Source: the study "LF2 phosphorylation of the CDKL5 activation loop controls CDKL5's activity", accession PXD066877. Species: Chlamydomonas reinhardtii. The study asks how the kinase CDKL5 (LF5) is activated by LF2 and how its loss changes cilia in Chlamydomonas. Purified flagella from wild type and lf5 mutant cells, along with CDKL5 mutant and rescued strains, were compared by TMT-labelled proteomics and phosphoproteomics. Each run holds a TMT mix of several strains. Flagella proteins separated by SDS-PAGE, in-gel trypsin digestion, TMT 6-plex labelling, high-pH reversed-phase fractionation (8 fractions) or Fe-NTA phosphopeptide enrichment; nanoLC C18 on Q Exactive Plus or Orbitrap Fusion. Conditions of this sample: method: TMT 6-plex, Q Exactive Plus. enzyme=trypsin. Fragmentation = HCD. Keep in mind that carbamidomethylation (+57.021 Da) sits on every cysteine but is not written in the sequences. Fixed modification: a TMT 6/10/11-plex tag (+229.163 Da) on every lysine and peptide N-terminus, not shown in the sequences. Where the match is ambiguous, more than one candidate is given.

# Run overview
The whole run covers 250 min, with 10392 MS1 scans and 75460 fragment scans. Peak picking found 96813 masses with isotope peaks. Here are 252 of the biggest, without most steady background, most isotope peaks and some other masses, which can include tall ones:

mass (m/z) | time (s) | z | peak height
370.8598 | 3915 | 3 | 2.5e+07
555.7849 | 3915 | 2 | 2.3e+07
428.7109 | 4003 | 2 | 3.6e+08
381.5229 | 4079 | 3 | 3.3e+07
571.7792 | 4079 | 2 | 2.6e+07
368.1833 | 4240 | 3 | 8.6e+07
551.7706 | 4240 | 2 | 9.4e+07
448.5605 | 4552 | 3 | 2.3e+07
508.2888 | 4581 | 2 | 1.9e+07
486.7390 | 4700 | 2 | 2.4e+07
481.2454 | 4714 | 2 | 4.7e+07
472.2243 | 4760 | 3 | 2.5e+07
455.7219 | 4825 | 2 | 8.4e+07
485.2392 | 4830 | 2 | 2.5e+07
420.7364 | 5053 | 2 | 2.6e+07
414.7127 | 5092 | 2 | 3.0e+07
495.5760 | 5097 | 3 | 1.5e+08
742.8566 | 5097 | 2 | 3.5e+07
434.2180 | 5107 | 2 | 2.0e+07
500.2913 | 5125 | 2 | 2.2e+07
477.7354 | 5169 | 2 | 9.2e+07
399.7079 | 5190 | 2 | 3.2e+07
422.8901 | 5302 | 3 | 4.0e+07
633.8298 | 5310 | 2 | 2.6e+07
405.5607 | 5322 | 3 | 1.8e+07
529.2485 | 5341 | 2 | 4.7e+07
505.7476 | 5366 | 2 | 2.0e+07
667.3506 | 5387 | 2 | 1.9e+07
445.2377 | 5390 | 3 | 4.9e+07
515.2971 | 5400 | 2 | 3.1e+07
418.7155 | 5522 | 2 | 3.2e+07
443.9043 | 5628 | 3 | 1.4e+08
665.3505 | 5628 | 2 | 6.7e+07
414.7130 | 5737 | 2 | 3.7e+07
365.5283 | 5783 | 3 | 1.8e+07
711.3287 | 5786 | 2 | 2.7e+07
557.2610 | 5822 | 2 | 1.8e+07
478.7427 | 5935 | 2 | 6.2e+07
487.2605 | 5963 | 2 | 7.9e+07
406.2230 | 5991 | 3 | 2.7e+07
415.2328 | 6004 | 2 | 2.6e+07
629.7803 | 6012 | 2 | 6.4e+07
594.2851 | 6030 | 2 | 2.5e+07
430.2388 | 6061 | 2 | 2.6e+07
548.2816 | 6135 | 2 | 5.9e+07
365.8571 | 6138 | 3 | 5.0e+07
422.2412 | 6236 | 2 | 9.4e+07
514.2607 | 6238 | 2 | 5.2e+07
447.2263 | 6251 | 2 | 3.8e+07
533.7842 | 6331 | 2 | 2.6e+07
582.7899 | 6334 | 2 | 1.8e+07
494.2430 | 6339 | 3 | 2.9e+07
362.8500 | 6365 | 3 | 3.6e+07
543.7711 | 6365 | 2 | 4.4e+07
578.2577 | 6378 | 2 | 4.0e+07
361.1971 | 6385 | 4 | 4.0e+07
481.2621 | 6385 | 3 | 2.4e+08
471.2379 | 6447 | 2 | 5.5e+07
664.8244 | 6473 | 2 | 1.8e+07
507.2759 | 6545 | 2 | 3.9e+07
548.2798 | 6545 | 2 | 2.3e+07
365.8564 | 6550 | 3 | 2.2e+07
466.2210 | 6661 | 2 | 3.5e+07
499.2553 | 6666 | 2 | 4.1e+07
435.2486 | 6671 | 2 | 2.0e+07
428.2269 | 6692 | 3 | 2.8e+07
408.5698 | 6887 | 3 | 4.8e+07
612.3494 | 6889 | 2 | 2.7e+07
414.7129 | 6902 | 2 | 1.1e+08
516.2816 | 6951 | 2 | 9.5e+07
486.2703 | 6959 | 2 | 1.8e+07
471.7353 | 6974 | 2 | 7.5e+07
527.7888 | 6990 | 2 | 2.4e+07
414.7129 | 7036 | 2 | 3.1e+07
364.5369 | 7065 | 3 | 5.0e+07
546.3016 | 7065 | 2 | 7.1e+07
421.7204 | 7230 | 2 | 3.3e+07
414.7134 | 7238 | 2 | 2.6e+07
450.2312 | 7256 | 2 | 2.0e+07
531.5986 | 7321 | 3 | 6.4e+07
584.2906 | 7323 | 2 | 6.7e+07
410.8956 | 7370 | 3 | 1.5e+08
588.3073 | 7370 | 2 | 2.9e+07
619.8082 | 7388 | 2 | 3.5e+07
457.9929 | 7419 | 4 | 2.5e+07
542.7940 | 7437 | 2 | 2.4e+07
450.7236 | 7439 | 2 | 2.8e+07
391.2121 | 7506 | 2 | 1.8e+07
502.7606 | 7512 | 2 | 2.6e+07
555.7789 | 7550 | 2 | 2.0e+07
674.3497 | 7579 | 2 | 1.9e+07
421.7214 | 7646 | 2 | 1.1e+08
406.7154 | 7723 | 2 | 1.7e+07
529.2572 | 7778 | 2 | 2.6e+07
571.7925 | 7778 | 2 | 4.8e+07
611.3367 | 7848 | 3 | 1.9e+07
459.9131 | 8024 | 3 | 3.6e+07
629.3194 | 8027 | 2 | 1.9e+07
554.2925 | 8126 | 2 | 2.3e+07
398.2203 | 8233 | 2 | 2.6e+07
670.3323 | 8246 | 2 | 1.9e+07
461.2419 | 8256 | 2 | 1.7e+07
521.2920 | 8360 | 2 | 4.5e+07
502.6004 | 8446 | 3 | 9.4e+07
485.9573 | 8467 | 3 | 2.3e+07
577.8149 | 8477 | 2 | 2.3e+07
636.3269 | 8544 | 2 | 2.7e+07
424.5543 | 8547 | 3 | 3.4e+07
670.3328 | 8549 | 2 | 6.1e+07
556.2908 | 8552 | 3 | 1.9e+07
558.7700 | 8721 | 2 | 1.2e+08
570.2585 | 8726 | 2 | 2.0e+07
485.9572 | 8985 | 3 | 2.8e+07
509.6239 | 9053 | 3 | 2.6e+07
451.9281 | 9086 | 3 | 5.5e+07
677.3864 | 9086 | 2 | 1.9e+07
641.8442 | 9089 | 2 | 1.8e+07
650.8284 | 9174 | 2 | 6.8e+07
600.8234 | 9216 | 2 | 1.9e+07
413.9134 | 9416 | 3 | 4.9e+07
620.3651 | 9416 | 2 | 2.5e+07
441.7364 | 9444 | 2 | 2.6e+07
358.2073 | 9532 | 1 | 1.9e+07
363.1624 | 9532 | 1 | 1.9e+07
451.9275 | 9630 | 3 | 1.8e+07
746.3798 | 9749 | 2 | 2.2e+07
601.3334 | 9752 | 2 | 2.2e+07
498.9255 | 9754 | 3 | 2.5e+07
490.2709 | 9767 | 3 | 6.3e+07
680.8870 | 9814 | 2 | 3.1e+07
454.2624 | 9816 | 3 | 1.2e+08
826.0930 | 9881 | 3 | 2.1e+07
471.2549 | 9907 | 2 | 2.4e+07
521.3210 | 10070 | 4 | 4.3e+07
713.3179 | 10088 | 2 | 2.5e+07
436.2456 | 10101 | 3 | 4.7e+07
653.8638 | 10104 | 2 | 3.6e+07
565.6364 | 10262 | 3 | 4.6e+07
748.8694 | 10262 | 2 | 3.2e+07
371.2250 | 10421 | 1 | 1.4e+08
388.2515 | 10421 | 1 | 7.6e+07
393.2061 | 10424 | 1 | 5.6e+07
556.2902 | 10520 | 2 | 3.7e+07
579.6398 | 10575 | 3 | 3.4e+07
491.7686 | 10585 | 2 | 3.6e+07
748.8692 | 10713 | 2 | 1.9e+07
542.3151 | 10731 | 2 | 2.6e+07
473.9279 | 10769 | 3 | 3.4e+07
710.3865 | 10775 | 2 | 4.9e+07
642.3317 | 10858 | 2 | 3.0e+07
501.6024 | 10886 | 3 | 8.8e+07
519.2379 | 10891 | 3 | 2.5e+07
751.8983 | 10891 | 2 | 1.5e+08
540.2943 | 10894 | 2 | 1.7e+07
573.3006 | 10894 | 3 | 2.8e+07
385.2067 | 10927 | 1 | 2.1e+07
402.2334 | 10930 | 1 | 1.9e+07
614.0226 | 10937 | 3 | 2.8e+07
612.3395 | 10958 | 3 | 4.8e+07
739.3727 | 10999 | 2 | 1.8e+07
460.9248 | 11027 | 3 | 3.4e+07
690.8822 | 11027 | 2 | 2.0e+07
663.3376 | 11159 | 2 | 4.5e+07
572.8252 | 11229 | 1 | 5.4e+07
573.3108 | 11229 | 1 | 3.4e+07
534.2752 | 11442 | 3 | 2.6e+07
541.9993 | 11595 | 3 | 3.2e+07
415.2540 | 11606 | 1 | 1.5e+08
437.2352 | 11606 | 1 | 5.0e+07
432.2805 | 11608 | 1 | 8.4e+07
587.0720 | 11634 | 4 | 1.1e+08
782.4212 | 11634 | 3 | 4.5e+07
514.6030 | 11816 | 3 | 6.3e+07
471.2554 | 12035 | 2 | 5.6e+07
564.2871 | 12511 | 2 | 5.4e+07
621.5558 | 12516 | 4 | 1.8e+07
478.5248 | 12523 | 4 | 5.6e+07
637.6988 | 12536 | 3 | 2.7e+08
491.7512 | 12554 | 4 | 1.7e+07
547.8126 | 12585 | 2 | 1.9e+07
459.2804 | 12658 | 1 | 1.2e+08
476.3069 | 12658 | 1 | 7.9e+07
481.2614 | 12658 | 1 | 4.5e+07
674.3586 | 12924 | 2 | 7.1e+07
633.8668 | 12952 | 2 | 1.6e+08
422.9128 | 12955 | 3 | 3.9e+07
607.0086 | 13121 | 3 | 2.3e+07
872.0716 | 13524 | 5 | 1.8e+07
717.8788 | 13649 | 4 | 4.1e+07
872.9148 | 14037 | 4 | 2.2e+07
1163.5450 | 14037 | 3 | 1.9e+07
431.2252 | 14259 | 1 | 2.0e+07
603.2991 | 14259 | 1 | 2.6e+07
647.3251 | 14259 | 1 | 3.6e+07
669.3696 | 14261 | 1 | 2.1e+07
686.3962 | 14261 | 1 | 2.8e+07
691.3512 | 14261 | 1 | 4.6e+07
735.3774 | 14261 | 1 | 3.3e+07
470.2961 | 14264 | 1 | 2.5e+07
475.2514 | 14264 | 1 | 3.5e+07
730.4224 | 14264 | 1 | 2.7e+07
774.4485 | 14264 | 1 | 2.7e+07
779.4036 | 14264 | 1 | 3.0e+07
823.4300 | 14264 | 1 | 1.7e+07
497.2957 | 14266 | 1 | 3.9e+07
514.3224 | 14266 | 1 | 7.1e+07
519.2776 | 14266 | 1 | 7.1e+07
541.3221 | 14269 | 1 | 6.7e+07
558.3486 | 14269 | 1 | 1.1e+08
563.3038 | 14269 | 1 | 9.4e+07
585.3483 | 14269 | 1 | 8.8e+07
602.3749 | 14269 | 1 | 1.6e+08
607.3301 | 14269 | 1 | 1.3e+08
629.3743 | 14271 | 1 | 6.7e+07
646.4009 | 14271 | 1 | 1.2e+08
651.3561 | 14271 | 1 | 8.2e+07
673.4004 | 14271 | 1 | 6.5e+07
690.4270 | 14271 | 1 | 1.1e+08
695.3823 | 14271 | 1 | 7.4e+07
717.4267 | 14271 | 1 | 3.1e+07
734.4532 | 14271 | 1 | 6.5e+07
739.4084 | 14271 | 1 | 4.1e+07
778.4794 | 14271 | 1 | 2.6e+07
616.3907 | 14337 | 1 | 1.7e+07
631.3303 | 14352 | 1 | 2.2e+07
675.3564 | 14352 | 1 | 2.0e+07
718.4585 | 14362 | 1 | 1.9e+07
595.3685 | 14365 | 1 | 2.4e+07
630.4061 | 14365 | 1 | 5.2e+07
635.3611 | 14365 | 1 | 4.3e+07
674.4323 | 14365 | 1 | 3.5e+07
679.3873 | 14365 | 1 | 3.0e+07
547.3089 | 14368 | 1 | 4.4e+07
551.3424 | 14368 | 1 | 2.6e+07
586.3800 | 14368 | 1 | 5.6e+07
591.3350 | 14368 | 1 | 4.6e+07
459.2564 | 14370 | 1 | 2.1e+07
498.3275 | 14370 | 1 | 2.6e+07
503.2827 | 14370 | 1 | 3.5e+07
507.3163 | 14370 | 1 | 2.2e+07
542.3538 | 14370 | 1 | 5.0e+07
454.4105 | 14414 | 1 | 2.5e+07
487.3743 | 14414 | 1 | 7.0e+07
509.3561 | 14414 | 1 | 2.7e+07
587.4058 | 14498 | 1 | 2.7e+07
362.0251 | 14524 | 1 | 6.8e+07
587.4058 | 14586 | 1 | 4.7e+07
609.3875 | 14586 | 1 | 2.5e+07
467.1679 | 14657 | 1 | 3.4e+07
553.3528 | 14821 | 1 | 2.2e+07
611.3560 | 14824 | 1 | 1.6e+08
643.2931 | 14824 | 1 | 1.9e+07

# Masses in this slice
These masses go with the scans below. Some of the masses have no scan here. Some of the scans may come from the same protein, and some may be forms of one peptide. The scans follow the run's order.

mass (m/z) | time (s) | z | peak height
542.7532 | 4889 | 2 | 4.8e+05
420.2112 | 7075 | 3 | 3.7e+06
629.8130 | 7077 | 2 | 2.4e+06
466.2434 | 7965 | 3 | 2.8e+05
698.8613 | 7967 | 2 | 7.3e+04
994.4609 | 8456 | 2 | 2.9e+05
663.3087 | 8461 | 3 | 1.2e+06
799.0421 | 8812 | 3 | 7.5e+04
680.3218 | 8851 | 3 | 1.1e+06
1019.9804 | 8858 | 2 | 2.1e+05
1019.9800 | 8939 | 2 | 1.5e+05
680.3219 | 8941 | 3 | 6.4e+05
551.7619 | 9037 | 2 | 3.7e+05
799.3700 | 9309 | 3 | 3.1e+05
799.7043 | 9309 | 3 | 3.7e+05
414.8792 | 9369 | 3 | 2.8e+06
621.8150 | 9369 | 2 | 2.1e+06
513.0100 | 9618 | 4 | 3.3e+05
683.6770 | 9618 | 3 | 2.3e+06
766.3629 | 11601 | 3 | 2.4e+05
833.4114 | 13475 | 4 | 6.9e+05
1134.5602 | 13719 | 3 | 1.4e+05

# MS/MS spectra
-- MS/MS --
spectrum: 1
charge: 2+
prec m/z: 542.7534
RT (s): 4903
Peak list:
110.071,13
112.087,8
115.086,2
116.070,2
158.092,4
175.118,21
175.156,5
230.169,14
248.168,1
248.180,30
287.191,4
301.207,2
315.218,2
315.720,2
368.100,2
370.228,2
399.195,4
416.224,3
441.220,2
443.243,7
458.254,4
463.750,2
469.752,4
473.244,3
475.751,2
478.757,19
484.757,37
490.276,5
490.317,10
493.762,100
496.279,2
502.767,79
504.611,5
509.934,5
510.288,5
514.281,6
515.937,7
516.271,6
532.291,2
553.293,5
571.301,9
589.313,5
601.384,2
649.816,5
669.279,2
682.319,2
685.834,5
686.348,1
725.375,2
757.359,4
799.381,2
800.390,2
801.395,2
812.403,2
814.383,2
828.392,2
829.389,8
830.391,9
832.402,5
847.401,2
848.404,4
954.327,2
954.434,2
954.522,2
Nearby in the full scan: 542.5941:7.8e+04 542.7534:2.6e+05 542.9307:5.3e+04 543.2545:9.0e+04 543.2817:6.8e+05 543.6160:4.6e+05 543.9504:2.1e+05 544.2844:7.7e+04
Fragment matches: 493.762 p-H3PO4²⁺ | 175.118 y(1) | 230.169 intact tag | 571.301 b(5)-H3PO4 | 112.087 imm. R-NH3 | 443.243 b(3)-H3PO4 | 514.281 b(4)-H3PO4 | 158.092 y(1)-NH3 | 399.195 y(4)-NH3 | 287.191 b(1) | 473.244 y(5) | 416.224 y(4) | 669.279 b(5) | 812.403 b(8)-H3PO4 | 725.375 b(7)-H3PO4
Peptide matches:
- GSS[+79.9663]AGPGSR | about even, 55%
- GS[+79.9663]SAGPGSR | about even, 45%
The doubt is over which residue is modified.
Protein: AAA+ ATPase domain-containing protein (CHLRE_06g265950v5, A0A2K3DN16)

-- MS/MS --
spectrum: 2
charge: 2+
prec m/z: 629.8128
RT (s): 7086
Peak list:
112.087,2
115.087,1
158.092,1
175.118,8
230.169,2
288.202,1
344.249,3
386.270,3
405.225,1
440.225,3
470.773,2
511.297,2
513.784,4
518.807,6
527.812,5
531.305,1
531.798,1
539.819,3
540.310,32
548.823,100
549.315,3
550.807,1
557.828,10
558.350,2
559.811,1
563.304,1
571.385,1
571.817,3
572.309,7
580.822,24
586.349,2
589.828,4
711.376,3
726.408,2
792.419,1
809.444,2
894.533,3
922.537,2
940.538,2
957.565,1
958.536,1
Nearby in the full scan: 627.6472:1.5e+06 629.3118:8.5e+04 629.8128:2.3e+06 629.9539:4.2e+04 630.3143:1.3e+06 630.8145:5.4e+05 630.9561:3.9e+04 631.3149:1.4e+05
Fragment matches: 580.822 p-H3PO4²⁺ | 175.118 y(1) | 386.270 b(1) | 586.349 b(3) | 112.087 imm. R-NH3 | 230.169 intact tag | 558.350 a(3) | 726.408 b(5)-H3PO4 | 288.202 y(2) | 158.092 y(1)-NH3
Peptide matches:
- RAEAS[+79.9663]M[+15.9949]LR | almost certain, 99%
Protein: Cilia- and flagella-associated protein 53 (CFAP53, A8IRJ7)

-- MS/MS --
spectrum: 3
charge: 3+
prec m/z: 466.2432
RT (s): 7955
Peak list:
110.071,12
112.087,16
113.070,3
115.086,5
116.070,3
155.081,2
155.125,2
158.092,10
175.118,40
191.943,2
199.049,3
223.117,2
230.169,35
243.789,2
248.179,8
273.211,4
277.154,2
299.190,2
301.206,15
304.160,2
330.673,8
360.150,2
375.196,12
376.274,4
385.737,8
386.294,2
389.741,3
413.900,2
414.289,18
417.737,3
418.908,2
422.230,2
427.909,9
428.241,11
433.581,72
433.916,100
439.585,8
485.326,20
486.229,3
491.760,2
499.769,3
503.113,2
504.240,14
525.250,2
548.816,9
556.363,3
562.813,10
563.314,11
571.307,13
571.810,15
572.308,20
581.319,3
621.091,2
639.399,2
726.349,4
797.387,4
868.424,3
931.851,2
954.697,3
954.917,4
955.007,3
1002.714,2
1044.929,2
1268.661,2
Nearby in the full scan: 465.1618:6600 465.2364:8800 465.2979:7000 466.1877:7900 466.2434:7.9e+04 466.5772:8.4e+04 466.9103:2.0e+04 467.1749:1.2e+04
Fragment matches: 433.916 p-H3PO4³⁺ 13C | 433.581 p-H3PO4³⁺ | 175.118 y(1) | 230.169 intact tag | 485.326 b(3) | 414.289 b(2) | 112.087 imm. R-NH3 | 301.206 b(1) | 504.240 y(4) | 375.196 y(3) | 563.314 b(9)-H3PO4²⁺ 13C | 158.092 y(1)-NH3 | 562.813 b(9)-H3PO4²⁺ | 330.673 y(5)²⁺ | 273.211 a(1) | 499.769 y(9)-H3PO4²⁺ | 556.363 b(4) | 486.229 y(4)-H2O | 639.399 b(5)-H3PO4 | 304.160 y(2) | 386.294 a(2)
Peptide matches:
- ALAAT[+79.9663]REAER | almost certain, 99%
Protein: Cilia- and flagella-associated protein 53 (CFAP53, A8IRJ7)

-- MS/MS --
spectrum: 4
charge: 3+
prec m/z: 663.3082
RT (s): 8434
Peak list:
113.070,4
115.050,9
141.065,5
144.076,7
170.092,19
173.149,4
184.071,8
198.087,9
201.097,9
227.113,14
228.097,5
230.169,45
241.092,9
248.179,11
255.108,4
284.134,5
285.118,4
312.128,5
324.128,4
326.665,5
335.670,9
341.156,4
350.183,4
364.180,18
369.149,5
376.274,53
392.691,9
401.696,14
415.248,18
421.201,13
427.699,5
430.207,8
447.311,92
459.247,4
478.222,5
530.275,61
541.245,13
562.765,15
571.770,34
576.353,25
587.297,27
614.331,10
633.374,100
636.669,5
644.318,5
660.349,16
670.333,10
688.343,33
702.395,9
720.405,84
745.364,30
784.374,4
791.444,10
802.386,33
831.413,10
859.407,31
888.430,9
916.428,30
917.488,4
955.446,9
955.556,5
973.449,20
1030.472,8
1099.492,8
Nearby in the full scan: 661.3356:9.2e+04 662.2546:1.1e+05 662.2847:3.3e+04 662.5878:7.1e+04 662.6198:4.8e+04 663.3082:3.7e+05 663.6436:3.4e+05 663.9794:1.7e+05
Fragment matches: 633.374 y(4) | 447.311 y(2) | 720.405 y(5) | 530.275 b(4) | 376.274 y(1) | 230.169 intact tag | 802.386 b(8) | 688.343 b(6) | 859.407 b(9) | 745.364 b(7) | 916.428 b(10) | 587.297 b(5) | 576.353 y(3) | 973.449 b(11) | 415.248 b(3) | 660.349 a(6) | 670.333 b(6)-H2O | 791.444 y(6) | 831.413 a(9) | 955.446 b(11)-H2O | 702.395 y(5)-H2O | 888.430 a(10) | 115.050 internal GG | 1099.492 b(13)-H3PO4 | 1030.472 b(12) | 917.488 y(8)-H3PO4 | 459.247 y(8)-H3PO4²⁺ | 784.374 b(8)-H2O
Peptide matches:
- GGADGTGGGGGGS[+79.9663]ASGEAK | almost certain, 99%
Protein: AAA+ ATPase domain-containing protein (CHLRE_06g265950v5, A0A2K3DN16)

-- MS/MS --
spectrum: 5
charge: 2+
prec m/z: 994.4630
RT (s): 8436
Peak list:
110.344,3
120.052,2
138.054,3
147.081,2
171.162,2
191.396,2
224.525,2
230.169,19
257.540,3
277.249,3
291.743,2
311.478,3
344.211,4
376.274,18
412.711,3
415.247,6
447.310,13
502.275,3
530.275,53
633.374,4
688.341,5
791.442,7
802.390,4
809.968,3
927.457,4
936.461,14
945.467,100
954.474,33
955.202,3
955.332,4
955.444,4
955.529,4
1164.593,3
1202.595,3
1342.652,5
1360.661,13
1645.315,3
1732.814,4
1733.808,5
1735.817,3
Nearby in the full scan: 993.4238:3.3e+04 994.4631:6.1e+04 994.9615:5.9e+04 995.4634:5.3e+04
Same neutral mass as scan 4, at another charge and at about the same time. Recurring here: scan 4's b(3), b(4), b(6), b(8), y(1), y(2), y(4) and y(6).
Fragment matches: 945.467 p-H3PO4²⁺ | 530.275 b(4) | 230.169 intact tag | 376.274 y(1) | 1360.661 y(15)-H3PO4 | 447.310 y(2) | 791.442 y(6) | 415.247 b(3) | 688.341 b(6) | 955.444 b(11)-H2O | 633.374 y(4) | 802.390 b(8) | 344.211 b(2) | 1202.595 y(13)-H3PO4
Peptide matches:
- GGADGTGGGGGGS[+79.9663]ASGEAK | almost certain, 98%
Protein: AAA+ ATPase domain-containing protein (CHLRE_06g265950v5, A0A2K3DN16)

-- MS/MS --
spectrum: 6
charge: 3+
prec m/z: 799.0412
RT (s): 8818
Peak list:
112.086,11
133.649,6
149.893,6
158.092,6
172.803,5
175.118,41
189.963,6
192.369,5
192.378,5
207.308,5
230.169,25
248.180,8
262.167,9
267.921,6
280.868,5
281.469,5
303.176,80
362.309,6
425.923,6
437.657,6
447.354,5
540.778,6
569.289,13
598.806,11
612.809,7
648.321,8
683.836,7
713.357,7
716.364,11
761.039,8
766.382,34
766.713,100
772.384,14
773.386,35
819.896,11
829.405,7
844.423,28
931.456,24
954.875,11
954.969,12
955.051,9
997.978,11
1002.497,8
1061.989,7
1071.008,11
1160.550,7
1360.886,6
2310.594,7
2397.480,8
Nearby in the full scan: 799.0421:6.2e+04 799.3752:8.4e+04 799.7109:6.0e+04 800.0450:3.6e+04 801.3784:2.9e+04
Fragment matches: 303.176 y(3) | 175.118 y(1) | 773.386 y(9) | 766.382 p-H3PO4³⁺ | 844.423 y(10) | 230.169 intact tag | 931.456 y(11) | 569.289 b(8)-H3PO4²⁺ | 112.086 imm. R-NH3 | 997.978 b(19)-H3PO4²⁺ | 819.896 b(15)-H3PO4²⁺ | 716.364 y(8) | 262.167 b(2)²⁺ | 1002.497 y(12) | 648.321 b(10)-H3PO4²⁺ | 1160.550 y(14) | 612.809 b(9)-H3PO4²⁺ | 683.836 b(11)-H3PO4²⁺ | 540.778 b(7)-H3PO4²⁺ | 158.092 y(1)-NH3
Peptide matches:
- HRYPS[+79.9663]NNGSAASAGGAGLDAGR | almost certain, 99%
Protein: AAA+ ATPase domain-containing protein (CHLRE_06g265950v5, A0A2K3DN16)

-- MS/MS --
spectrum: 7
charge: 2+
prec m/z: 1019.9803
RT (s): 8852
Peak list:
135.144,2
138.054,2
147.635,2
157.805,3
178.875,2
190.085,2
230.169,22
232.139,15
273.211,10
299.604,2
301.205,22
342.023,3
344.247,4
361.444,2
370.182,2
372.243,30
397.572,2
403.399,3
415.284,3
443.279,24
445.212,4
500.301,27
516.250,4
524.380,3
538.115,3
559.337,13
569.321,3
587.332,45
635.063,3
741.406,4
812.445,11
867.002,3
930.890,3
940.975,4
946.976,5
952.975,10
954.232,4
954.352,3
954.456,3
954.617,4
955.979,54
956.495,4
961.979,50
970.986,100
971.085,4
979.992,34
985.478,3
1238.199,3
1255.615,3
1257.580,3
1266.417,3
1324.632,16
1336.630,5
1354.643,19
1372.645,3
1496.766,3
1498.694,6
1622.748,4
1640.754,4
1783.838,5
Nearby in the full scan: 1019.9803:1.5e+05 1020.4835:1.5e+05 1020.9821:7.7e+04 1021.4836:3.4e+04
Fragment matches: 970.986 p-H3PO4²⁺ | 587.332 b(5) | 372.243 b(2) | 500.301 b(4) | 443.279 b(3) | 230.169 intact tag | 301.205 b(1) | 1354.643 y(18)-H3PO4 | 232.139 y(2) | 559.337 a(5) | 812.445 b(8) | 273.211 a(1) | 1498.694 y(20)-H3PO4 | 1640.754 y(22)-H3PO4 | 516.250 y(6)-H3PO4 | 741.406 b(7) | 956.495 b(10) | 344.247 a(2) | 445.212 y(5)-H3PO4 | 569.321 b(5)-H2O | 1255.615 b(15) | 1257.580 y(17)-H3PO4 | 1496.766 b(18) | 985.478 y(13)-H3PO4 | 415.284 a(3)
Peptide matches:
- AAAGSPGASGGGAGGVAAGSS[+79.9663]GR | more likely than not, 75%
- AAAGSPGASGGGAGGVAAGS[+79.9663]SGR | less likely, 25%
The doubt is over which residue is modified.
Protein: AAA+ ATPase domain-containing protein (CHLRE_06g265950v5, A0A2K3DN16)

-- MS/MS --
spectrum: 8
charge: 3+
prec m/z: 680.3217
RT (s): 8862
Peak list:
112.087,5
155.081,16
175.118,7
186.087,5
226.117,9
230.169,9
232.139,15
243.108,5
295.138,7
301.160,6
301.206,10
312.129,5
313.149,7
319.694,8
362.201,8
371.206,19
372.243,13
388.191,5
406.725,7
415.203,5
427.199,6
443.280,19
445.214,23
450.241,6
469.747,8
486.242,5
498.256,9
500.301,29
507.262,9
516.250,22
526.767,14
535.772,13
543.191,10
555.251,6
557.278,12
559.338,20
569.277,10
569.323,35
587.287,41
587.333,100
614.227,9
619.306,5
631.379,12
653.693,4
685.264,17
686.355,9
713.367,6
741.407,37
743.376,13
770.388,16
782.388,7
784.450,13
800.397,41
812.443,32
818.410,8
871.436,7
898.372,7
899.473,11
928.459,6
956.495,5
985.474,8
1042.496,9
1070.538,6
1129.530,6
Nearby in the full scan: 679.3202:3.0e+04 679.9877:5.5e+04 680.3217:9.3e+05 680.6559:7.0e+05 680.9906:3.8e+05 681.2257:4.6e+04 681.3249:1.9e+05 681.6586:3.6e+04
Fragment matches: 587.333 b(5) | 800.397 y(10)-H3PO4 | 587.287 y(7)-H3PO4 | 741.407 b(7) | 569.323 b(5)-H2O | 812.443 b(8) | 500.301 b(4) | 445.214 y(5)-H3PO4 | 516.250 y(6)-H3PO4 | 559.338 a(5) | 443.280 b(3) | 685.264 y(7) | 155.081 internal PG | 232.139 y(2) | 372.243 b(2) | 743.376 y(9)-H3PO4 | 784.450 a(8) | 899.473 b(9) | 301.206 b(1) | 543.191 y(5) | 226.117 internal PGA | 1042.496 y(14)-H3PO4 | 686.355 y(8)-H3PO4 | 230.169 intact tag | 614.227 y(6) | 985.474 y(13)-H3PO4 | 175.118 y(1) | 313.149 internal AGSP | 898.372 y(10) | 871.436 y(11)-H3PO4 | 1129.530 y(15)-H3PO4 | 1070.538 b(12) | 928.459 y(12)-H3PO4 | 301.160 y(3)-H3PO4 | 243.108 internal GGGA | 388.191 y(4)-H3PO4 | 112.087 imm. R-NH3 | 956.495 b(10) | 186.087 internal GGA
Peptide matches:
- AAAGSPGASGGGAGGVAAGSS[+79.9663]GR | highly likely, 95%
- AAAGSPGASGGGAGGVAAGS[+79.9663]SGR | less likely, 5%
The doubt is over which residue is modified.
Protein: AAA+ ATPase domain-containing protein (CHLRE_06g265950v5, A0A2K3DN16)

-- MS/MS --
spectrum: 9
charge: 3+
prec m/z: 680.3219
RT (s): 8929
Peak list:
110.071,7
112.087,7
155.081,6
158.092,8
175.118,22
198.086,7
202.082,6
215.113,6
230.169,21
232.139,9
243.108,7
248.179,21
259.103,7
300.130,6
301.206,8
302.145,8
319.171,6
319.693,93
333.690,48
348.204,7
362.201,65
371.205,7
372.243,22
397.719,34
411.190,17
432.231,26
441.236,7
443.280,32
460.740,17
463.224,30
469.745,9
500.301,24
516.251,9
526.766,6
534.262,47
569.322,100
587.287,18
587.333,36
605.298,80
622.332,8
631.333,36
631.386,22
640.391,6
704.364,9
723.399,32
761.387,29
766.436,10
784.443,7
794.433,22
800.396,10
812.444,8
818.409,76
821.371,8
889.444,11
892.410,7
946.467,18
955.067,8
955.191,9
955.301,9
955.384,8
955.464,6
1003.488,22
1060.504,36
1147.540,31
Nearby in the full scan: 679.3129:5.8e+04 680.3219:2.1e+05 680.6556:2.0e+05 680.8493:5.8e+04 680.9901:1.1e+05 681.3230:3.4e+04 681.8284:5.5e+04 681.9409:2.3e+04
Same precursor as scan 8. A modification may sit on another residue here, which would move the fragments between the two sites. The peaks in common include scan 8's b(1), b(2), b(3), b(4), y(1) and y(2).
Fragment matches: 569.322 b(5)-H3PO4 | 605.298 y(7) | 818.409 y(10) | 534.262 y(6) | 1060.504 y(14) | 723.399 b(7)-H3PO4 | 443.280 b(3) | 1147.540 y(15) | 463.224 y(5) | 761.387 y(9) | 500.301 b(4) | 175.118 y(1) | 372.243 b(2) | 1003.488 y(13) | 794.433 b(8)-H3PO4 | 230.169 intact tag | 587.287 y(7)-H2O | 946.467 y(12) | 889.444 y(11) | 800.396 y(10)-H2O | 232.139 y(2) | 704.364 y(8) | 516.251 y(6)-H2O | 821.371 b(7) | 302.145 y(3)-NH3 | 158.092 y(1)-NH3 | 301.206 b(1) | 243.108 internal GGGA | 892.410 b(8) | 259.103 internal SGGG | 112.087 imm. R-NH3 | 202.082 internal SGG | 155.081 internal PG | 319.171 y(3) | 215.113 y(2)-NH3
Peptide matches:
- AAAGS[+79.9663]PGASGGGAGGVAAGSSGR | almost certain, 99%
Protein: AAA+ ATPase domain-containing protein (CHLRE_06g265950v5, A0A2K3DN16)

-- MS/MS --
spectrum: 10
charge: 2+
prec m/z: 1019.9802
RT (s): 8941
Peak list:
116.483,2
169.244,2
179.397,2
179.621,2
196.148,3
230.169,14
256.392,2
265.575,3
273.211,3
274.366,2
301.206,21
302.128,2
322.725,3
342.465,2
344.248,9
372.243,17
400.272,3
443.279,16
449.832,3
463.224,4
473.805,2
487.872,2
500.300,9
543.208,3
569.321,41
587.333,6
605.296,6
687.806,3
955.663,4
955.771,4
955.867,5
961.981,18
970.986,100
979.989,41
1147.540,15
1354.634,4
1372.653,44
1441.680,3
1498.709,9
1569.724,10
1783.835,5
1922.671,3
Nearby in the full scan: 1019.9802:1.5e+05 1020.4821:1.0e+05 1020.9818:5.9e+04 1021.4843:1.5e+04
The same neutral mass as scan 9, in a different charge state and at about the same time. Shared peaks include scan 9's b(1), b(2), b(3), b(4), y(5), y(7) and y(15).
Fragment matches: 970.986 p-H3PO4²⁺ | 1372.653 y(18) | 569.321 b(5)-H3PO4 | 301.206 b(1) | 372.243 b(2) | 443.279 b(3) | 1147.540 y(15) | 230.169 intact tag | 1569.724 y(21)-H3PO4 | 500.300 b(4) | 344.248 a(2) | 605.296 y(7) | 463.224 y(5) | 1354.634 y(18)-H2O | 273.211 a(1) | 1441.680 y(19)-H3PO4
Peptide matches:
- AAAGS[+79.9663]PGASGGGAGGVAAGSSGR | highly likely, 90%
Protein: AAA+ ATPase domain-containing protein (CHLRE_06g265950v5, A0A2K3DN16)

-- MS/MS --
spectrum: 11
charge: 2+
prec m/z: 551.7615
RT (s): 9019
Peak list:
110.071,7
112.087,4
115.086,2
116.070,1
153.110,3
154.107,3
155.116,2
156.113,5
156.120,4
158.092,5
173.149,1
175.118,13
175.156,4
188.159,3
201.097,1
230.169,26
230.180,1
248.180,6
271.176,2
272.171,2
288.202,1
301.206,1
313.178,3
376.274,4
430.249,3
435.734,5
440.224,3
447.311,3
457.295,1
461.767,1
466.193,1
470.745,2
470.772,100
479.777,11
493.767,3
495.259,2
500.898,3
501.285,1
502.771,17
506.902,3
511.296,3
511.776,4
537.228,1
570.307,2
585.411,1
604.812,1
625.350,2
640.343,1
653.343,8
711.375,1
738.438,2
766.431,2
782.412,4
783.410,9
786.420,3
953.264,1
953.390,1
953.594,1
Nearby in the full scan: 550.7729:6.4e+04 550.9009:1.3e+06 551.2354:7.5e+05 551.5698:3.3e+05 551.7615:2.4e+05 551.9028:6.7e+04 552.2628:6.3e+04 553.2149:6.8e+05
Compared with scan 2, this peptide measures about 156.10 Da lighter. Recurring here: that scan's y(1) and y(2). Moved by the same mass: scan 2's b(3) to 430.249 (b(2) here).
Fragment matches: 230.169 intact tag | 502.771 p-H3PO4²⁺ | 175.118 y(1) | 158.092 y(1)-NH3 | 112.087 imm. R-NH3 | 430.249 b(2) | 570.307 b(4)-H3PO4 | 271.176 y(2)-NH3 | 301.206 b(1) | 288.202 y(2) | 501.285 b(3)
Peptide matches:
- AEAS[+79.9663]M[+15.9949]LR | highly likely, 90%
Protein: Cilia- and flagella-associated protein 53 (CFAP53, A8IRJ7)

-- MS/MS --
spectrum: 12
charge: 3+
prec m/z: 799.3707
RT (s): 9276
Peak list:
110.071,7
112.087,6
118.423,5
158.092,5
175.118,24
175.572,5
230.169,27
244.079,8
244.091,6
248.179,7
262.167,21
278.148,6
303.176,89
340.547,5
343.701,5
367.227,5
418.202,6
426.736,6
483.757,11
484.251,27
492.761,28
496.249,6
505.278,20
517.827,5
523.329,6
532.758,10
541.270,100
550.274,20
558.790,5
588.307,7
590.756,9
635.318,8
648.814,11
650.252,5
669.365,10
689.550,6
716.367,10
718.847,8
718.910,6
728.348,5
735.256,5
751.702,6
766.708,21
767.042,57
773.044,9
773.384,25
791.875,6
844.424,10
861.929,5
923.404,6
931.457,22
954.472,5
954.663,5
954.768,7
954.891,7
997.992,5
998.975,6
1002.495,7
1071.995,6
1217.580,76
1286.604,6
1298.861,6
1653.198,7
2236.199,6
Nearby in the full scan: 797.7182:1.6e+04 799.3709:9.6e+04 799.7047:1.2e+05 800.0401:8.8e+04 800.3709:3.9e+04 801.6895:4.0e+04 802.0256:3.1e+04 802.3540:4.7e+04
Against scan 6, the neutral mass is about 0.99 Da heavier. Shared peaks include that scan's b(2)²⁺, y(1), y(3), y(8), y(9), y(10), y(11) and y(12).
Fragment matches: 541.270 b(7)-H3PO4²⁺ | 303.176 y(3) | 1217.580 y(15) | 767.042 p-H3PO4³⁺ 13C | 230.169 intact tag | 773.384 y(9) | 175.118 y(1) | 931.457 y(11) | 766.708 p-H3PO4³⁺ | 262.167 b(2)²⁺ | 483.757 b(6)-H3PO4²⁺ | 648.814 b(10)-H3PO4²⁺ | 844.424 y(10) | 669.365 b(3)-NH3 | 716.367 y(8) | 1002.495 y(12) | 588.307 y(6) | 110.071 imm. H | 112.087 imm. R-NH3 | 791.875 b(14)-H3PO4²⁺ | 244.091 internal DAG | 426.736 b(5)-H3PO4²⁺ | 418.202 y(4) | 523.329 b(2) | 343.701 b(3)²⁺ | 158.092 y(1)-NH3 | 367.227 b(1)
Peptide matches:
- HRYPS[+79.9663]NN[+0.9840]GSAASAGGAGLDAGR | highly likely, 90%
Protein: AAA+ ATPase domain-containing protein (CHLRE_06g265950v5, A0A2K3DN16)

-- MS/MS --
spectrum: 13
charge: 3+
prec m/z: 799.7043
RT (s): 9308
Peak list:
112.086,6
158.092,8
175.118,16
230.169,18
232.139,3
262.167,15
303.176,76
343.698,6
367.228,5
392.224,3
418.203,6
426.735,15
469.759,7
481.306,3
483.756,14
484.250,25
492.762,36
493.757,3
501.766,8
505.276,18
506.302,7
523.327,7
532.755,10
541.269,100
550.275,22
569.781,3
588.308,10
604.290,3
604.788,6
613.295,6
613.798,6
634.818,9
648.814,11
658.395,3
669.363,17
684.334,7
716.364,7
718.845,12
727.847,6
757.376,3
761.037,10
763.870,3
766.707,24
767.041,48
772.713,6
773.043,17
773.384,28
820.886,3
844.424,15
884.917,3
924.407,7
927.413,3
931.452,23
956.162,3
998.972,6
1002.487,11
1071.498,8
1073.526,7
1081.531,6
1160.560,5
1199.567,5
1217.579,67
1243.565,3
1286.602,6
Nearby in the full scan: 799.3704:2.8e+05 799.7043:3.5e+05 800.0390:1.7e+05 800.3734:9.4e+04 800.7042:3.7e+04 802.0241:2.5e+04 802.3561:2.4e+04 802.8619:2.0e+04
Fragment matches: 541.269 b(7)-H3PO4²⁺ | 303.176 y(3) | 1217.579 y(15) | 767.041 p-H3PO4³⁺ 13C | 773.384 y(9) | 766.707 p-H3PO4³⁺ | 931.452 y(11) | 230.169 intact tag | 669.363 b(3)-NH3 | 175.118 y(1) | 844.424 y(10) | 262.167 b(2)²⁺ | 426.735 b(5)-H3PO4²⁺ | 483.756 b(6)-H3PO4²⁺ | 648.814 b(10)-H3PO4²⁺ | 1002.487 y(12) | 588.308 y(6) | 158.092 y(1)-NH3 | 506.302 b(2)-NH3 | 716.364 y(8) | 684.334 b(11)-H3PO4²⁺ | 523.327 b(2) | 924.407 b(17)-H2O²⁺ | 1073.526 y(13) | 1081.531 b(7)-H3PO4 | 418.203 y(4) | 727.847 b(12)-H3PO4²⁺ | 343.698 b(3)²⁺ | 613.798 b(9)-H3PO4²⁺ 13C | 613.295 b(9)-H3PO4²⁺ | 112.086 imm. R-NH3 | 367.228 b(1) | 1199.567 y(15)-H2O | 1160.560 y(14) | 232.139 y(2) | 569.781 b(8)-H3PO4²⁺ | 392.224 b(4)²⁺ | 658.395 a(3)
Peptide matches:
- HRYPS[+79.9663]NN[+0.9840]GSAASAGGAGLDAGR via the M+1 peak | highly likely, 90%
Protein: AAA+ ATPase domain-containing protein (CHLRE_06g265950v5, A0A2K3DN16)

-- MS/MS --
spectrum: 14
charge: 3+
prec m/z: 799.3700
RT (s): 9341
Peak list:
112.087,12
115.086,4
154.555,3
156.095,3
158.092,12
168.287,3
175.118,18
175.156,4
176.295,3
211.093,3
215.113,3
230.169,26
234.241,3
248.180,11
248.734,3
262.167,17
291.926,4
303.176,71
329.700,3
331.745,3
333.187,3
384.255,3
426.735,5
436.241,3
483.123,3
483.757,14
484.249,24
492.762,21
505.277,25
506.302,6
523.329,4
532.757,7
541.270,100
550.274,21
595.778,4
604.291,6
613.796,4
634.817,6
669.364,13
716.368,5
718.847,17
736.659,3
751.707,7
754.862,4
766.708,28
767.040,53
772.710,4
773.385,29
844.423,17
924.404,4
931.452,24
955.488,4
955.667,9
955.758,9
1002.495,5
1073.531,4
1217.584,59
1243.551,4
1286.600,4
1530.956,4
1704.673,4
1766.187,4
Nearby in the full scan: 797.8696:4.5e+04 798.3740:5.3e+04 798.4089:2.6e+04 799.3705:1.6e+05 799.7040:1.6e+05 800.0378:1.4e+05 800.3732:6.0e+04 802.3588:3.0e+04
Fragment matches: 303.176 y(3) | 1217.584 y(15) | 773.385 y(9) | 230.169 intact tag | 931.452 y(11) | 175.118 y(1) | 844.423 y(10) | 262.167 b(2)²⁺ | 483.757 b(6)-H3PO4²⁺ | 669.364 b(3)-NH3 | 158.092 y(1)-NH3 | 112.087 imm. R-NH3 | 506.302 b(2)-NH3 | 426.735 b(5)-H3PO4²⁺ | 1002.495 y(12) | 716.368 y(8) | 523.329 b(2) | 924.404 b(17)-NH3²⁺ | 1073.531 y(13) | 215.113 y(2)-NH3
Peptide matches:
- HRYPS[+79.9663]NNGSAASAGGAGLDAGR via the M+1 peak | more likely than not, 80%
- HRYPSNNGS[+79.9663]AASAGGAGLDAGR via the M+1 peak | less likely, 5%
- other | less likely, 15%
The doubt is over which residue is modified.
Protein: AAA+ ATPase domain-containing protein (CHLRE_06g265950v5, A0A2K3DN16)

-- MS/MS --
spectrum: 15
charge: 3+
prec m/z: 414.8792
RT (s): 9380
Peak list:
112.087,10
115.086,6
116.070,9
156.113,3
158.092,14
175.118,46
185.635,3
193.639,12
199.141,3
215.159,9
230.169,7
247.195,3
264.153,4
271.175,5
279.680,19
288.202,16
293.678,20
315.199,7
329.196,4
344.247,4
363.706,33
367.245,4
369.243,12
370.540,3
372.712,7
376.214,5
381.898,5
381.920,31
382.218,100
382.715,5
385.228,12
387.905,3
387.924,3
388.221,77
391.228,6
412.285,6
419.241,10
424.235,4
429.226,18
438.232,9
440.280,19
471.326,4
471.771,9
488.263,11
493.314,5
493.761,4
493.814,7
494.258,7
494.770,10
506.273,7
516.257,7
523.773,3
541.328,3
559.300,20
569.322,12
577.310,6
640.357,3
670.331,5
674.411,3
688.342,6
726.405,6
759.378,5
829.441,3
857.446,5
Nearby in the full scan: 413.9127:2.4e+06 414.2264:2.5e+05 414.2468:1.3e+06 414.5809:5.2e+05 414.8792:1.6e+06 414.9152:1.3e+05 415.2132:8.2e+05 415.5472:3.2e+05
Fragment matches: 382.218 p-H3PO4³⁺ | 175.118 y(1) | 363.706 b(5)-H3PO4²⁺ | 559.300 y(5)-H3PO4 | 293.678 b(3)²⁺ | 440.280 b(2)-NH3 | 429.226 b(6)-H3PO4²⁺ | 288.202 y(2) | 158.092 y(1)-NH3 | 569.322 b(3)-NH3 | 193.639 b(1)²⁺ | 488.263 y(4)-H3PO4 | 419.241 y(3) | 112.087 imm. R-NH3 | 230.169 intact tag | 688.342 y(6)-H3PO4 | 726.405 b(5)-H3PO4 | 857.446 b(6)-H3PO4 | 271.175 y(2)-NH3 | 759.378 y(7)-H3PO4 | 329.196 b(4)²⁺ | 640.357 b(4)-NH3
Peptide matches:
- RAEAS[+79.9663]MLR | almost certain, 99%
Protein: Cilia- and flagella-associated protein 53 (CFAP53, A8IRJ7)

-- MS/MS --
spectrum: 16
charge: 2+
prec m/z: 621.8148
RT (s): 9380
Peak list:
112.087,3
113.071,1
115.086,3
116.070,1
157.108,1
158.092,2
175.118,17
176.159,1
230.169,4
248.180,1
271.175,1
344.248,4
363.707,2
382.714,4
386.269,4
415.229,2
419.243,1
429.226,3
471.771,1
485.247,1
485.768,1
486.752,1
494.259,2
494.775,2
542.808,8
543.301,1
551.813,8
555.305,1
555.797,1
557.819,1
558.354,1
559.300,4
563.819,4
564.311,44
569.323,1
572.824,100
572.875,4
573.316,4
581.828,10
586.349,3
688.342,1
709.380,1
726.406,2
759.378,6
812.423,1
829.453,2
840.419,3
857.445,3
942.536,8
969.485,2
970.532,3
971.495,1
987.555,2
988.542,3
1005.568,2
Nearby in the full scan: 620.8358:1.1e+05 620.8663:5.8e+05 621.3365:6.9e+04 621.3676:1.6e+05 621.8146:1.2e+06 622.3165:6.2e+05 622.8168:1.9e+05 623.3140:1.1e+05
Against scan 2, the neutral mass is about 16.00 Da lighter. The peaks in common include that scan's b(1), b(3) and y(1).
Fragment matches: 572.824 p-H3PO4²⁺ | 175.118 y(1) | 759.378 y(7)-H3PO4 | 559.300 y(5)-H3PO4 | 230.169 intact tag | 386.269 b(1) | 970.532 b(7)-H3PO4 | 857.445 b(6)-H3PO4 | 429.226 b(6)-H3PO4²⁺ | 112.087 imm. R-NH3 | 586.349 b(3) | 158.092 y(1)-NH3 | 726.406 b(5)-H3PO4 | 363.707 b(5)-H3PO4²⁺ | 569.323 b(3)-NH3 | 419.243 y(3) | 688.342 y(6)-H3PO4 | 157.108 y(1)-H2O | 558.354 a(3) | 271.175 y(2)-NH3 | 485.768 b(7)-H3PO4²⁺
Peptide matches:
- RAEAS[+79.9663]MLR | almost certain, 99%
Protein: Cilia- and flagella-associated protein 53 (CFAP53, A8IRJ7)

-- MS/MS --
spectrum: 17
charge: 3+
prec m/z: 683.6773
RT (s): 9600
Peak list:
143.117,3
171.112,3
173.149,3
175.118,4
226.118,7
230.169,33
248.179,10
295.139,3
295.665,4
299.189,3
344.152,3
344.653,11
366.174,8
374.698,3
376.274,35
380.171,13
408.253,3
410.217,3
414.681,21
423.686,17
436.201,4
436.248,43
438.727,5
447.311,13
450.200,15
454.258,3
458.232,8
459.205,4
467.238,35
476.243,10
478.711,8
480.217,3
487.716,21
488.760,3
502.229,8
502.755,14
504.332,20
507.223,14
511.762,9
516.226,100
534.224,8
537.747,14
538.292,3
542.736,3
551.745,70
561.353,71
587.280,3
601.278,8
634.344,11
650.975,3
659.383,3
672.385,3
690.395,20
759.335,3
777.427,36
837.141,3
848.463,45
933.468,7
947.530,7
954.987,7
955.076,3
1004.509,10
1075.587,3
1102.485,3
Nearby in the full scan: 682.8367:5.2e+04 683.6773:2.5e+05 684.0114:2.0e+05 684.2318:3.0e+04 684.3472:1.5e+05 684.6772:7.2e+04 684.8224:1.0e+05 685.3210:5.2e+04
Fragment matches: 516.226 b(9)²⁺ | 561.353 y(4) | 551.745 b(10)²⁺ | 848.463 y(7) | 436.248 b(2)-H3PO4 | 777.427 y(6) | 376.274 y(1) | 467.238 b(9)-H3PO4²⁺ | 230.169 intact tag | 487.716 b(8)²⁺ | 414.681 b(6)-H2O²⁺ | 504.332 y(3) | 690.395 y(5) | 423.686 b(6)²⁺ | 450.200 b(7)-H2O²⁺ | 502.755 b(10)-H3PO4²⁺ | 507.223 b(9)-H2O²⁺ | 380.171 b(5)²⁺ | 447.311 y(2) | 344.653 b(4)²⁺ | 1004.509 b(10)-H3PO4 | 534.224 b(2) | 478.711 b(8)-H2O²⁺ | 601.278 b(11)²⁺ | 226.118 internal PGA | 933.468 b(9)-H3PO4 | 947.530 y(8) | 438.727 b(8)-H3PO4²⁺ | 459.205 b(7)²⁺ | 295.665 b(4)-H3PO4²⁺ | 759.335 b(5) | 1075.587 y(10) | 410.217 b(7)-H3PO4²⁺ | 538.292 y(10)²⁺ | 672.385 y(5)-H2O | 143.117 internal AV-CO | 171.112 internal AV | 374.698 b(6)-H3PO4²⁺ | 542.736 b(10)-H2O²⁺ | 1102.485 b(10)
Peptide matches:
- S[+79.9663]HPGASAGGAVASEGGAK | almost certain, 99%
Protein: AAA+ ATPase domain-containing protein (CHLRE_06g265950v5, A0A2K3DN16)

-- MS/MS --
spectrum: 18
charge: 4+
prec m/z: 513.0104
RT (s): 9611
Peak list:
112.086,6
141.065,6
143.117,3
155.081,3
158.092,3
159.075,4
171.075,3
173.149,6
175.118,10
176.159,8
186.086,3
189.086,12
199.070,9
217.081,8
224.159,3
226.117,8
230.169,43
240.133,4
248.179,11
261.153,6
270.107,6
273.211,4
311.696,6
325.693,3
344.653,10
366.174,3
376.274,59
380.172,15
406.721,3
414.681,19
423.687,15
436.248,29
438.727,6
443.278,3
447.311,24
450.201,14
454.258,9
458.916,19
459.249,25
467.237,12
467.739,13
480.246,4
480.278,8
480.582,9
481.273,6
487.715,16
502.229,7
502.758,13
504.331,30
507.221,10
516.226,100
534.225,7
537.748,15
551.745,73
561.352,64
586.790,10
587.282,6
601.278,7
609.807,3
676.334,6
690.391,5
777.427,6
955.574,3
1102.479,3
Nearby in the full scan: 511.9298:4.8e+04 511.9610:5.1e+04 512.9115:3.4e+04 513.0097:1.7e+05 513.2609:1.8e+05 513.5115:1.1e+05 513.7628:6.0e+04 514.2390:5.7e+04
Same neutral mass as scan 17, at another charge and at about the same time. The peaks in common include scan 17's b(10)²⁺, b(11)²⁺, y(1), y(2), y(3), y(4), y(5) and y(6).
Fragment matches: 516.226 b(9)²⁺ | 551.745 b(10)²⁺ | 561.352 y(4) | 376.274 y(1) | 230.169 intact tag | 504.331 y(3) | 436.248 b(2)-H3PO4 | 447.311 y(2) | 414.681 b(6)-H2O²⁺ | 487.715 b(8)²⁺ | 380.172 b(5)²⁺ | 423.687 b(6)²⁺ | 450.201 b(7)-H2O²⁺ | 467.739 b(9)-H3PO4²⁺ 13C | 502.758 b(10)-H3PO4²⁺ | 189.086 internal SE-CO | 467.237 b(9)-H3PO4²⁺ | 344.653 b(4)²⁺ | 507.221 b(9)-H2O²⁺ | 199.070 internal SE-H2O | 217.081 internal SE | 226.117 internal PGA | 601.278 b(11)²⁺ | 534.225 b(2) | 141.065 internal AS-H2O | 438.727 b(8)-H3PO4²⁺ | 777.427 y(6) | 690.391 y(5) | 159.075 internal AS | 155.081 internal PG | 224.159 y(2)²⁺ | 1102.479 b(10) | 186.086 internal AGG
Peptide matches:
- S[+79.9663]HPGASAGGAVASEGGAK | highly likely, 95%
Protein: AAA+ ATPase domain-containing protein (CHLRE_06g265950v5, A0A2K3DN16)

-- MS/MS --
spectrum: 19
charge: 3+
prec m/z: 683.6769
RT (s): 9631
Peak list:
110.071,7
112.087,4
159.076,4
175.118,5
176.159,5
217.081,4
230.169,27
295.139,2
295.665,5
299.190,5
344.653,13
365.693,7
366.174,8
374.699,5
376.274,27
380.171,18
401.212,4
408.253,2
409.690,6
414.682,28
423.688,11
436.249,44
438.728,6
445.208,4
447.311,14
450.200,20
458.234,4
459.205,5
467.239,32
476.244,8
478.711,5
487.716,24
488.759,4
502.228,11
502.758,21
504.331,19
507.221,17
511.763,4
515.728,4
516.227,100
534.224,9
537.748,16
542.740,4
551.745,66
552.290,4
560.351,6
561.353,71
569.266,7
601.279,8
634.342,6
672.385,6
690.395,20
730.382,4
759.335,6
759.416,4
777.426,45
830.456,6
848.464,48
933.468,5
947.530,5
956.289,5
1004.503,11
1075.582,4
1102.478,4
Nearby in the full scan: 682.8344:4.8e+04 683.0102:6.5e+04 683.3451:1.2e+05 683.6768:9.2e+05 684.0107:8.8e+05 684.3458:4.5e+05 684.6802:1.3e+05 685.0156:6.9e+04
The same precursor as scan 17. Recurring here: that scan's y(2), y(3), y(4), y(5), y(6), y(7), y(8) and y(10).
Fragment matches: 516.227 b(9)²⁺ | 561.353 y(4) | 551.745 b(10)²⁺ | 848.464 y(7) | 777.426 y(6) | 436.249 b(2)-H3PO4 | 467.239 b(9)-H3PO4²⁺ | 414.682 b(6)-H2O²⁺ | 376.274 y(1) | 230.169 intact tag | 487.716 b(8)²⁺ | 502.758 b(10)-H3PO4²⁺ | 450.200 b(7)-H2O²⁺ | 690.395 y(5) | 504.331 y(3) | 380.171 b(5)²⁺ | 507.221 b(9)-H2O²⁺ | 447.311 y(2) | 344.653 b(4)²⁺ | 1004.503 b(10)-H3PO4 | 423.688 b(6)²⁺ | 534.224 b(2) | 601.279 b(11)²⁺ | 110.071 imm. H | 438.728 b(8)-H3PO4²⁺ | 759.335 b(5) | 672.385 y(5)-H2O | 830.456 y(7)-H2O | 947.530 y(8) | 459.205 b(7)²⁺ | 933.468 b(9)-H3PO4 | 374.699 b(6)-H3PO4²⁺ | 478.711 b(8)-H2O²⁺ | 295.665 b(4)-H3PO4²⁺ | 542.740 b(10)-H2O²⁺ | 217.081 internal SE | 759.416 y(6)-H2O | 1075.582 y(10) | 159.076 internal AS | 552.290 b(11)-H3PO4²⁺ | 1102.478 b(10)
Peptide matches:
- S[+79.9663]HPGASAGGAVASEGGAK | almost certain, 99%
Protein: AAA+ ATPase domain-containing protein (CHLRE_06g265950v5, A0A2K3DN16)

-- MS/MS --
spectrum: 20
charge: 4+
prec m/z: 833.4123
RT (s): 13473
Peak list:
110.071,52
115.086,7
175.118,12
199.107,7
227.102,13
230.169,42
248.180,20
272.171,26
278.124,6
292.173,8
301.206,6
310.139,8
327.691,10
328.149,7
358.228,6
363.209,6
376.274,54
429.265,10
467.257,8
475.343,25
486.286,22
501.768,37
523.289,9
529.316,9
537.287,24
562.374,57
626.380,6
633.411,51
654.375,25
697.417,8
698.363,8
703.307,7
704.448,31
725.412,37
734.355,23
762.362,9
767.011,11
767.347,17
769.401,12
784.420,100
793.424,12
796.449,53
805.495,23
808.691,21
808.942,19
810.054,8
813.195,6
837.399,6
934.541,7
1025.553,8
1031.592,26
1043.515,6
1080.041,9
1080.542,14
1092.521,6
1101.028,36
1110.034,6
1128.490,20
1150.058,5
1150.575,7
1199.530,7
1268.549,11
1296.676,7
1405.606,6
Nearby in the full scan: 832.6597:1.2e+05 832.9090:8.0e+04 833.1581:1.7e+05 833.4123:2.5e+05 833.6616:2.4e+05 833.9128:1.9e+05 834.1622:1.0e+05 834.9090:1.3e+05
Fragment matches: 562.374 y(3) | 376.274 y(1) | 796.449 b(8) | 110.071 imm. H | 633.411 y(4) | 230.169 intact tag | 501.768 b(10)-H3PO4²⁺ | 725.412 b(7) | 1101.028 b(21)-H3PO4²⁺ | 704.448 y(5) | 1031.592 y(8) | 654.375 b(6) | 475.343 y(2) | 537.287 b(11)-H3PO4²⁺ | 805.495 y(6) | 486.286 b(4) | 767.347 b(21)³⁺ 13C | 1080.542 y(18)²⁺ 13C | 227.102 internal PE | 767.011 b(21)³⁺ | 429.265 b(3) | 1080.041 y(18)²⁺ | 467.257 b(9)²⁺ | 697.417 a(7) | 310.139 internal PET-H2O | 328.149 internal PET | 199.107 internal PE-CO | 934.541 y(7) | 358.228 b(2) | 301.206 b(1) | 626.380 a(6) | 1043.515 b(20)-H3PO4²⁺
Peptide matches:
- AGAGPAAAHS[+79.9663]APGERPAFEEDPETAASVK via the M+1 peak | almost certain, 99%
Protein: AAA+ ATPase domain-containing protein (CHLRE_06g265950v5, A0A2K3DN16)

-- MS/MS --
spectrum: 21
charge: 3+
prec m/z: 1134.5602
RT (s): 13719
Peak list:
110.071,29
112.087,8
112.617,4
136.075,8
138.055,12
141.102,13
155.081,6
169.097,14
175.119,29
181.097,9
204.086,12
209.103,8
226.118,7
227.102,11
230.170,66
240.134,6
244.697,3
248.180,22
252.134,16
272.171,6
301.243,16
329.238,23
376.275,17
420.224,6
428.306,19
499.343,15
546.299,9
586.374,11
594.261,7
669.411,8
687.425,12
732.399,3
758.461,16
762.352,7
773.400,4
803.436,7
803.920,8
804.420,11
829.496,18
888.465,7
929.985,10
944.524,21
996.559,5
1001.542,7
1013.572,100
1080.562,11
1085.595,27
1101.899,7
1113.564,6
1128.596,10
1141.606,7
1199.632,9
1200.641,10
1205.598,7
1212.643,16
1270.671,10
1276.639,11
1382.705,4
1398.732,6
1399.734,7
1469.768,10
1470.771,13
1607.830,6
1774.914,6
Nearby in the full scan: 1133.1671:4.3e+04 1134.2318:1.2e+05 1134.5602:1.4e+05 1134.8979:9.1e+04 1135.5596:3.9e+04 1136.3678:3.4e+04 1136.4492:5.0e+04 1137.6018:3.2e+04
Fragment matches: 1013.572 y(11) | 230.170 intact tag | 175.119 y(1) | 110.071 imm. H | 329.238 b(1) | 944.524 b(8) | 428.306 b(2) | 829.496 b(7) | 758.461 b(6) | 301.243 a(1) | 1212.643 b(12)-CH4SO | 499.343 b(3) | 169.097 internal AP | 1470.771 y(16) 13C | 141.102 internal AP-CO | 687.425 b(5) | 804.420 y(17)²⁺ 13C | 586.374 b(4) | 1276.639 b(12) | 1200.641 y(13) 13C | 1469.768 y(16) | 1270.671 y(14) | 1128.596 y(12) | 546.299 y(6) | 1199.632 y(13) | 803.920 y(17)²⁺ | 209.103 internal AH | 669.411 b(5)-H2O | 112.087 imm. R-NH3 | 1141.606 b(11)-CH4SO | 1001.542 b(9) | 1399.734 y(15) 13C | 226.118 internal GAP | 803.436 y(9) | 1205.598 b(11) | 240.134 internal APA | 1774.914 y(19) | 1398.732 y(15) | 732.399 y(8)
Peptide matches:
- VVASTAADGM[+15.9949]GAPAT[+79.9663]PAHAQAADPLASVGGSAVR via the M+2 peak | almost certain, 99%
Protein: AAA+ ATPase domain-containing protein (CHLRE_06g265950v5, A0A2K3DN16)

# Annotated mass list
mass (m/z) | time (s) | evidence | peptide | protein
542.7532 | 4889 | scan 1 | GSS[+79.9663]AGPGSR (site uncertain) | AAA+ ATPase domain-containing protein (A0A2K3DN16)
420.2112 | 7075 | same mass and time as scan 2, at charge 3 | RAEAS[+79.9663]M[+15.9949]LR | CFAP53
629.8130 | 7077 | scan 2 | RAEAS[+79.9663]M[+15.9949]LR | CFAP53
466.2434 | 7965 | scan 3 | ALAAT[+79.9663]REAER | CFAP53
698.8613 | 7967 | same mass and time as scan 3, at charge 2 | ALAAT[+79.9663]REAER | CFAP53
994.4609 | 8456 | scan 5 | GGADGTGGGGGGS[+79.9663]ASGEAK | AAA+ ATPase domain-containing protein (A0A2K3DN16)
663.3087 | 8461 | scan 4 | GGADGTGGGGGGS[+79.9663]ASGEAK | AAA+ ATPase domain-containing protein (A0A2K3DN16)
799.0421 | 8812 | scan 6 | HRYPS[+79.9663]NNGSAASAGGAGLDAGR | AAA+ ATPase domain-containing protein (A0A2K3DN16)
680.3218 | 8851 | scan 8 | AAAGSPGASGGGAGGVAAGSS[+79.9663]GR (site uncertain) | AAA+ ATPase domain-containing protein (A0A2K3DN16)
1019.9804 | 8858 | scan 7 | AAAGSPGASGGGAGGVAAGSS[+79.9663]GR (site uncertain) | AAA+ ATPase domain-containing protein (A0A2K3DN16)
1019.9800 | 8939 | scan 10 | AAAGS[+79.9663]PGASGGGAGGVAAGSSGR | AAA+ ATPase domain-containing protein (A0A2K3DN16)
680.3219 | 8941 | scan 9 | AAAGS[+79.9663]PGASGGGAGGVAAGSSGR | AAA+ ATPase domain-containing protein (A0A2K3DN16)
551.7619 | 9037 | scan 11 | AEAS[+79.9663]M[+15.9949]LR | CFAP53
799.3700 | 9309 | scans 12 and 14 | HRYPS[+79.9663]NN[+0.9840]GSAASAGGAGLDAGR | AAA+ ATPase domain-containing protein (A0A2K3DN16)
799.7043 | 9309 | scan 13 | HRYPS[+79.9663]NN[+0.9840]GSAASAGGAGLDAGR via the M+1 peak | AAA+ ATPase domain-containing protein (A0A2K3DN16)
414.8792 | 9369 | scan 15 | RAEAS[+79.9663]MLR | CFAP53
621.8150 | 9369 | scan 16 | RAEAS[+79.9663]MLR | CFAP53
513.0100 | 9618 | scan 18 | S[+79.9663]HPGASAGGAVASEGGAK | AAA+ ATPase domain-containing protein (A0A2K3DN16)
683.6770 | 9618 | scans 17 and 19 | S[+79.9663]HPGASAGGAVASEGGAK | AAA+ ATPase domain-containing protein (A0A2K3DN16)
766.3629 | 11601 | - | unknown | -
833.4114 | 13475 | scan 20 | AGAGPAAAHS[+79.9663]APGERPAFEEDPETAASVK via the M+1 peak | AAA+ ATPase domain-containing protein (A0A2K3DN16)
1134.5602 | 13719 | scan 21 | VVASTAADGM[+15.9949]GAPAT[+79.9663]PAHAQAADPLASVGGSAVR via the M+2 peak | AAA+ ATPase domain-containing protein (A0A2K3DN16)

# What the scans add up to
- Scans 1, 4, 5, 6, 7, 8, 9, 10, 12, 13, 14, 17, 18, 19, 20 and 21: 7 peptides of AAA+ ATPase domain-containing protein (CHLRE_06g265950v5, A0A2K3DN16). These scans cover residues 148-169, 171-217, 4949-4982, 5280-5288, 5294-5316 and 5510-5528 of its 5593 residues.
- Scans 2, 3, 11, 15 and 16: 3 peptides of Cilia- and flagella-associated protein 53 (CFAP53, A8IRJ7). These scans cover residues 111-120 and 220-227 of its 482 residues.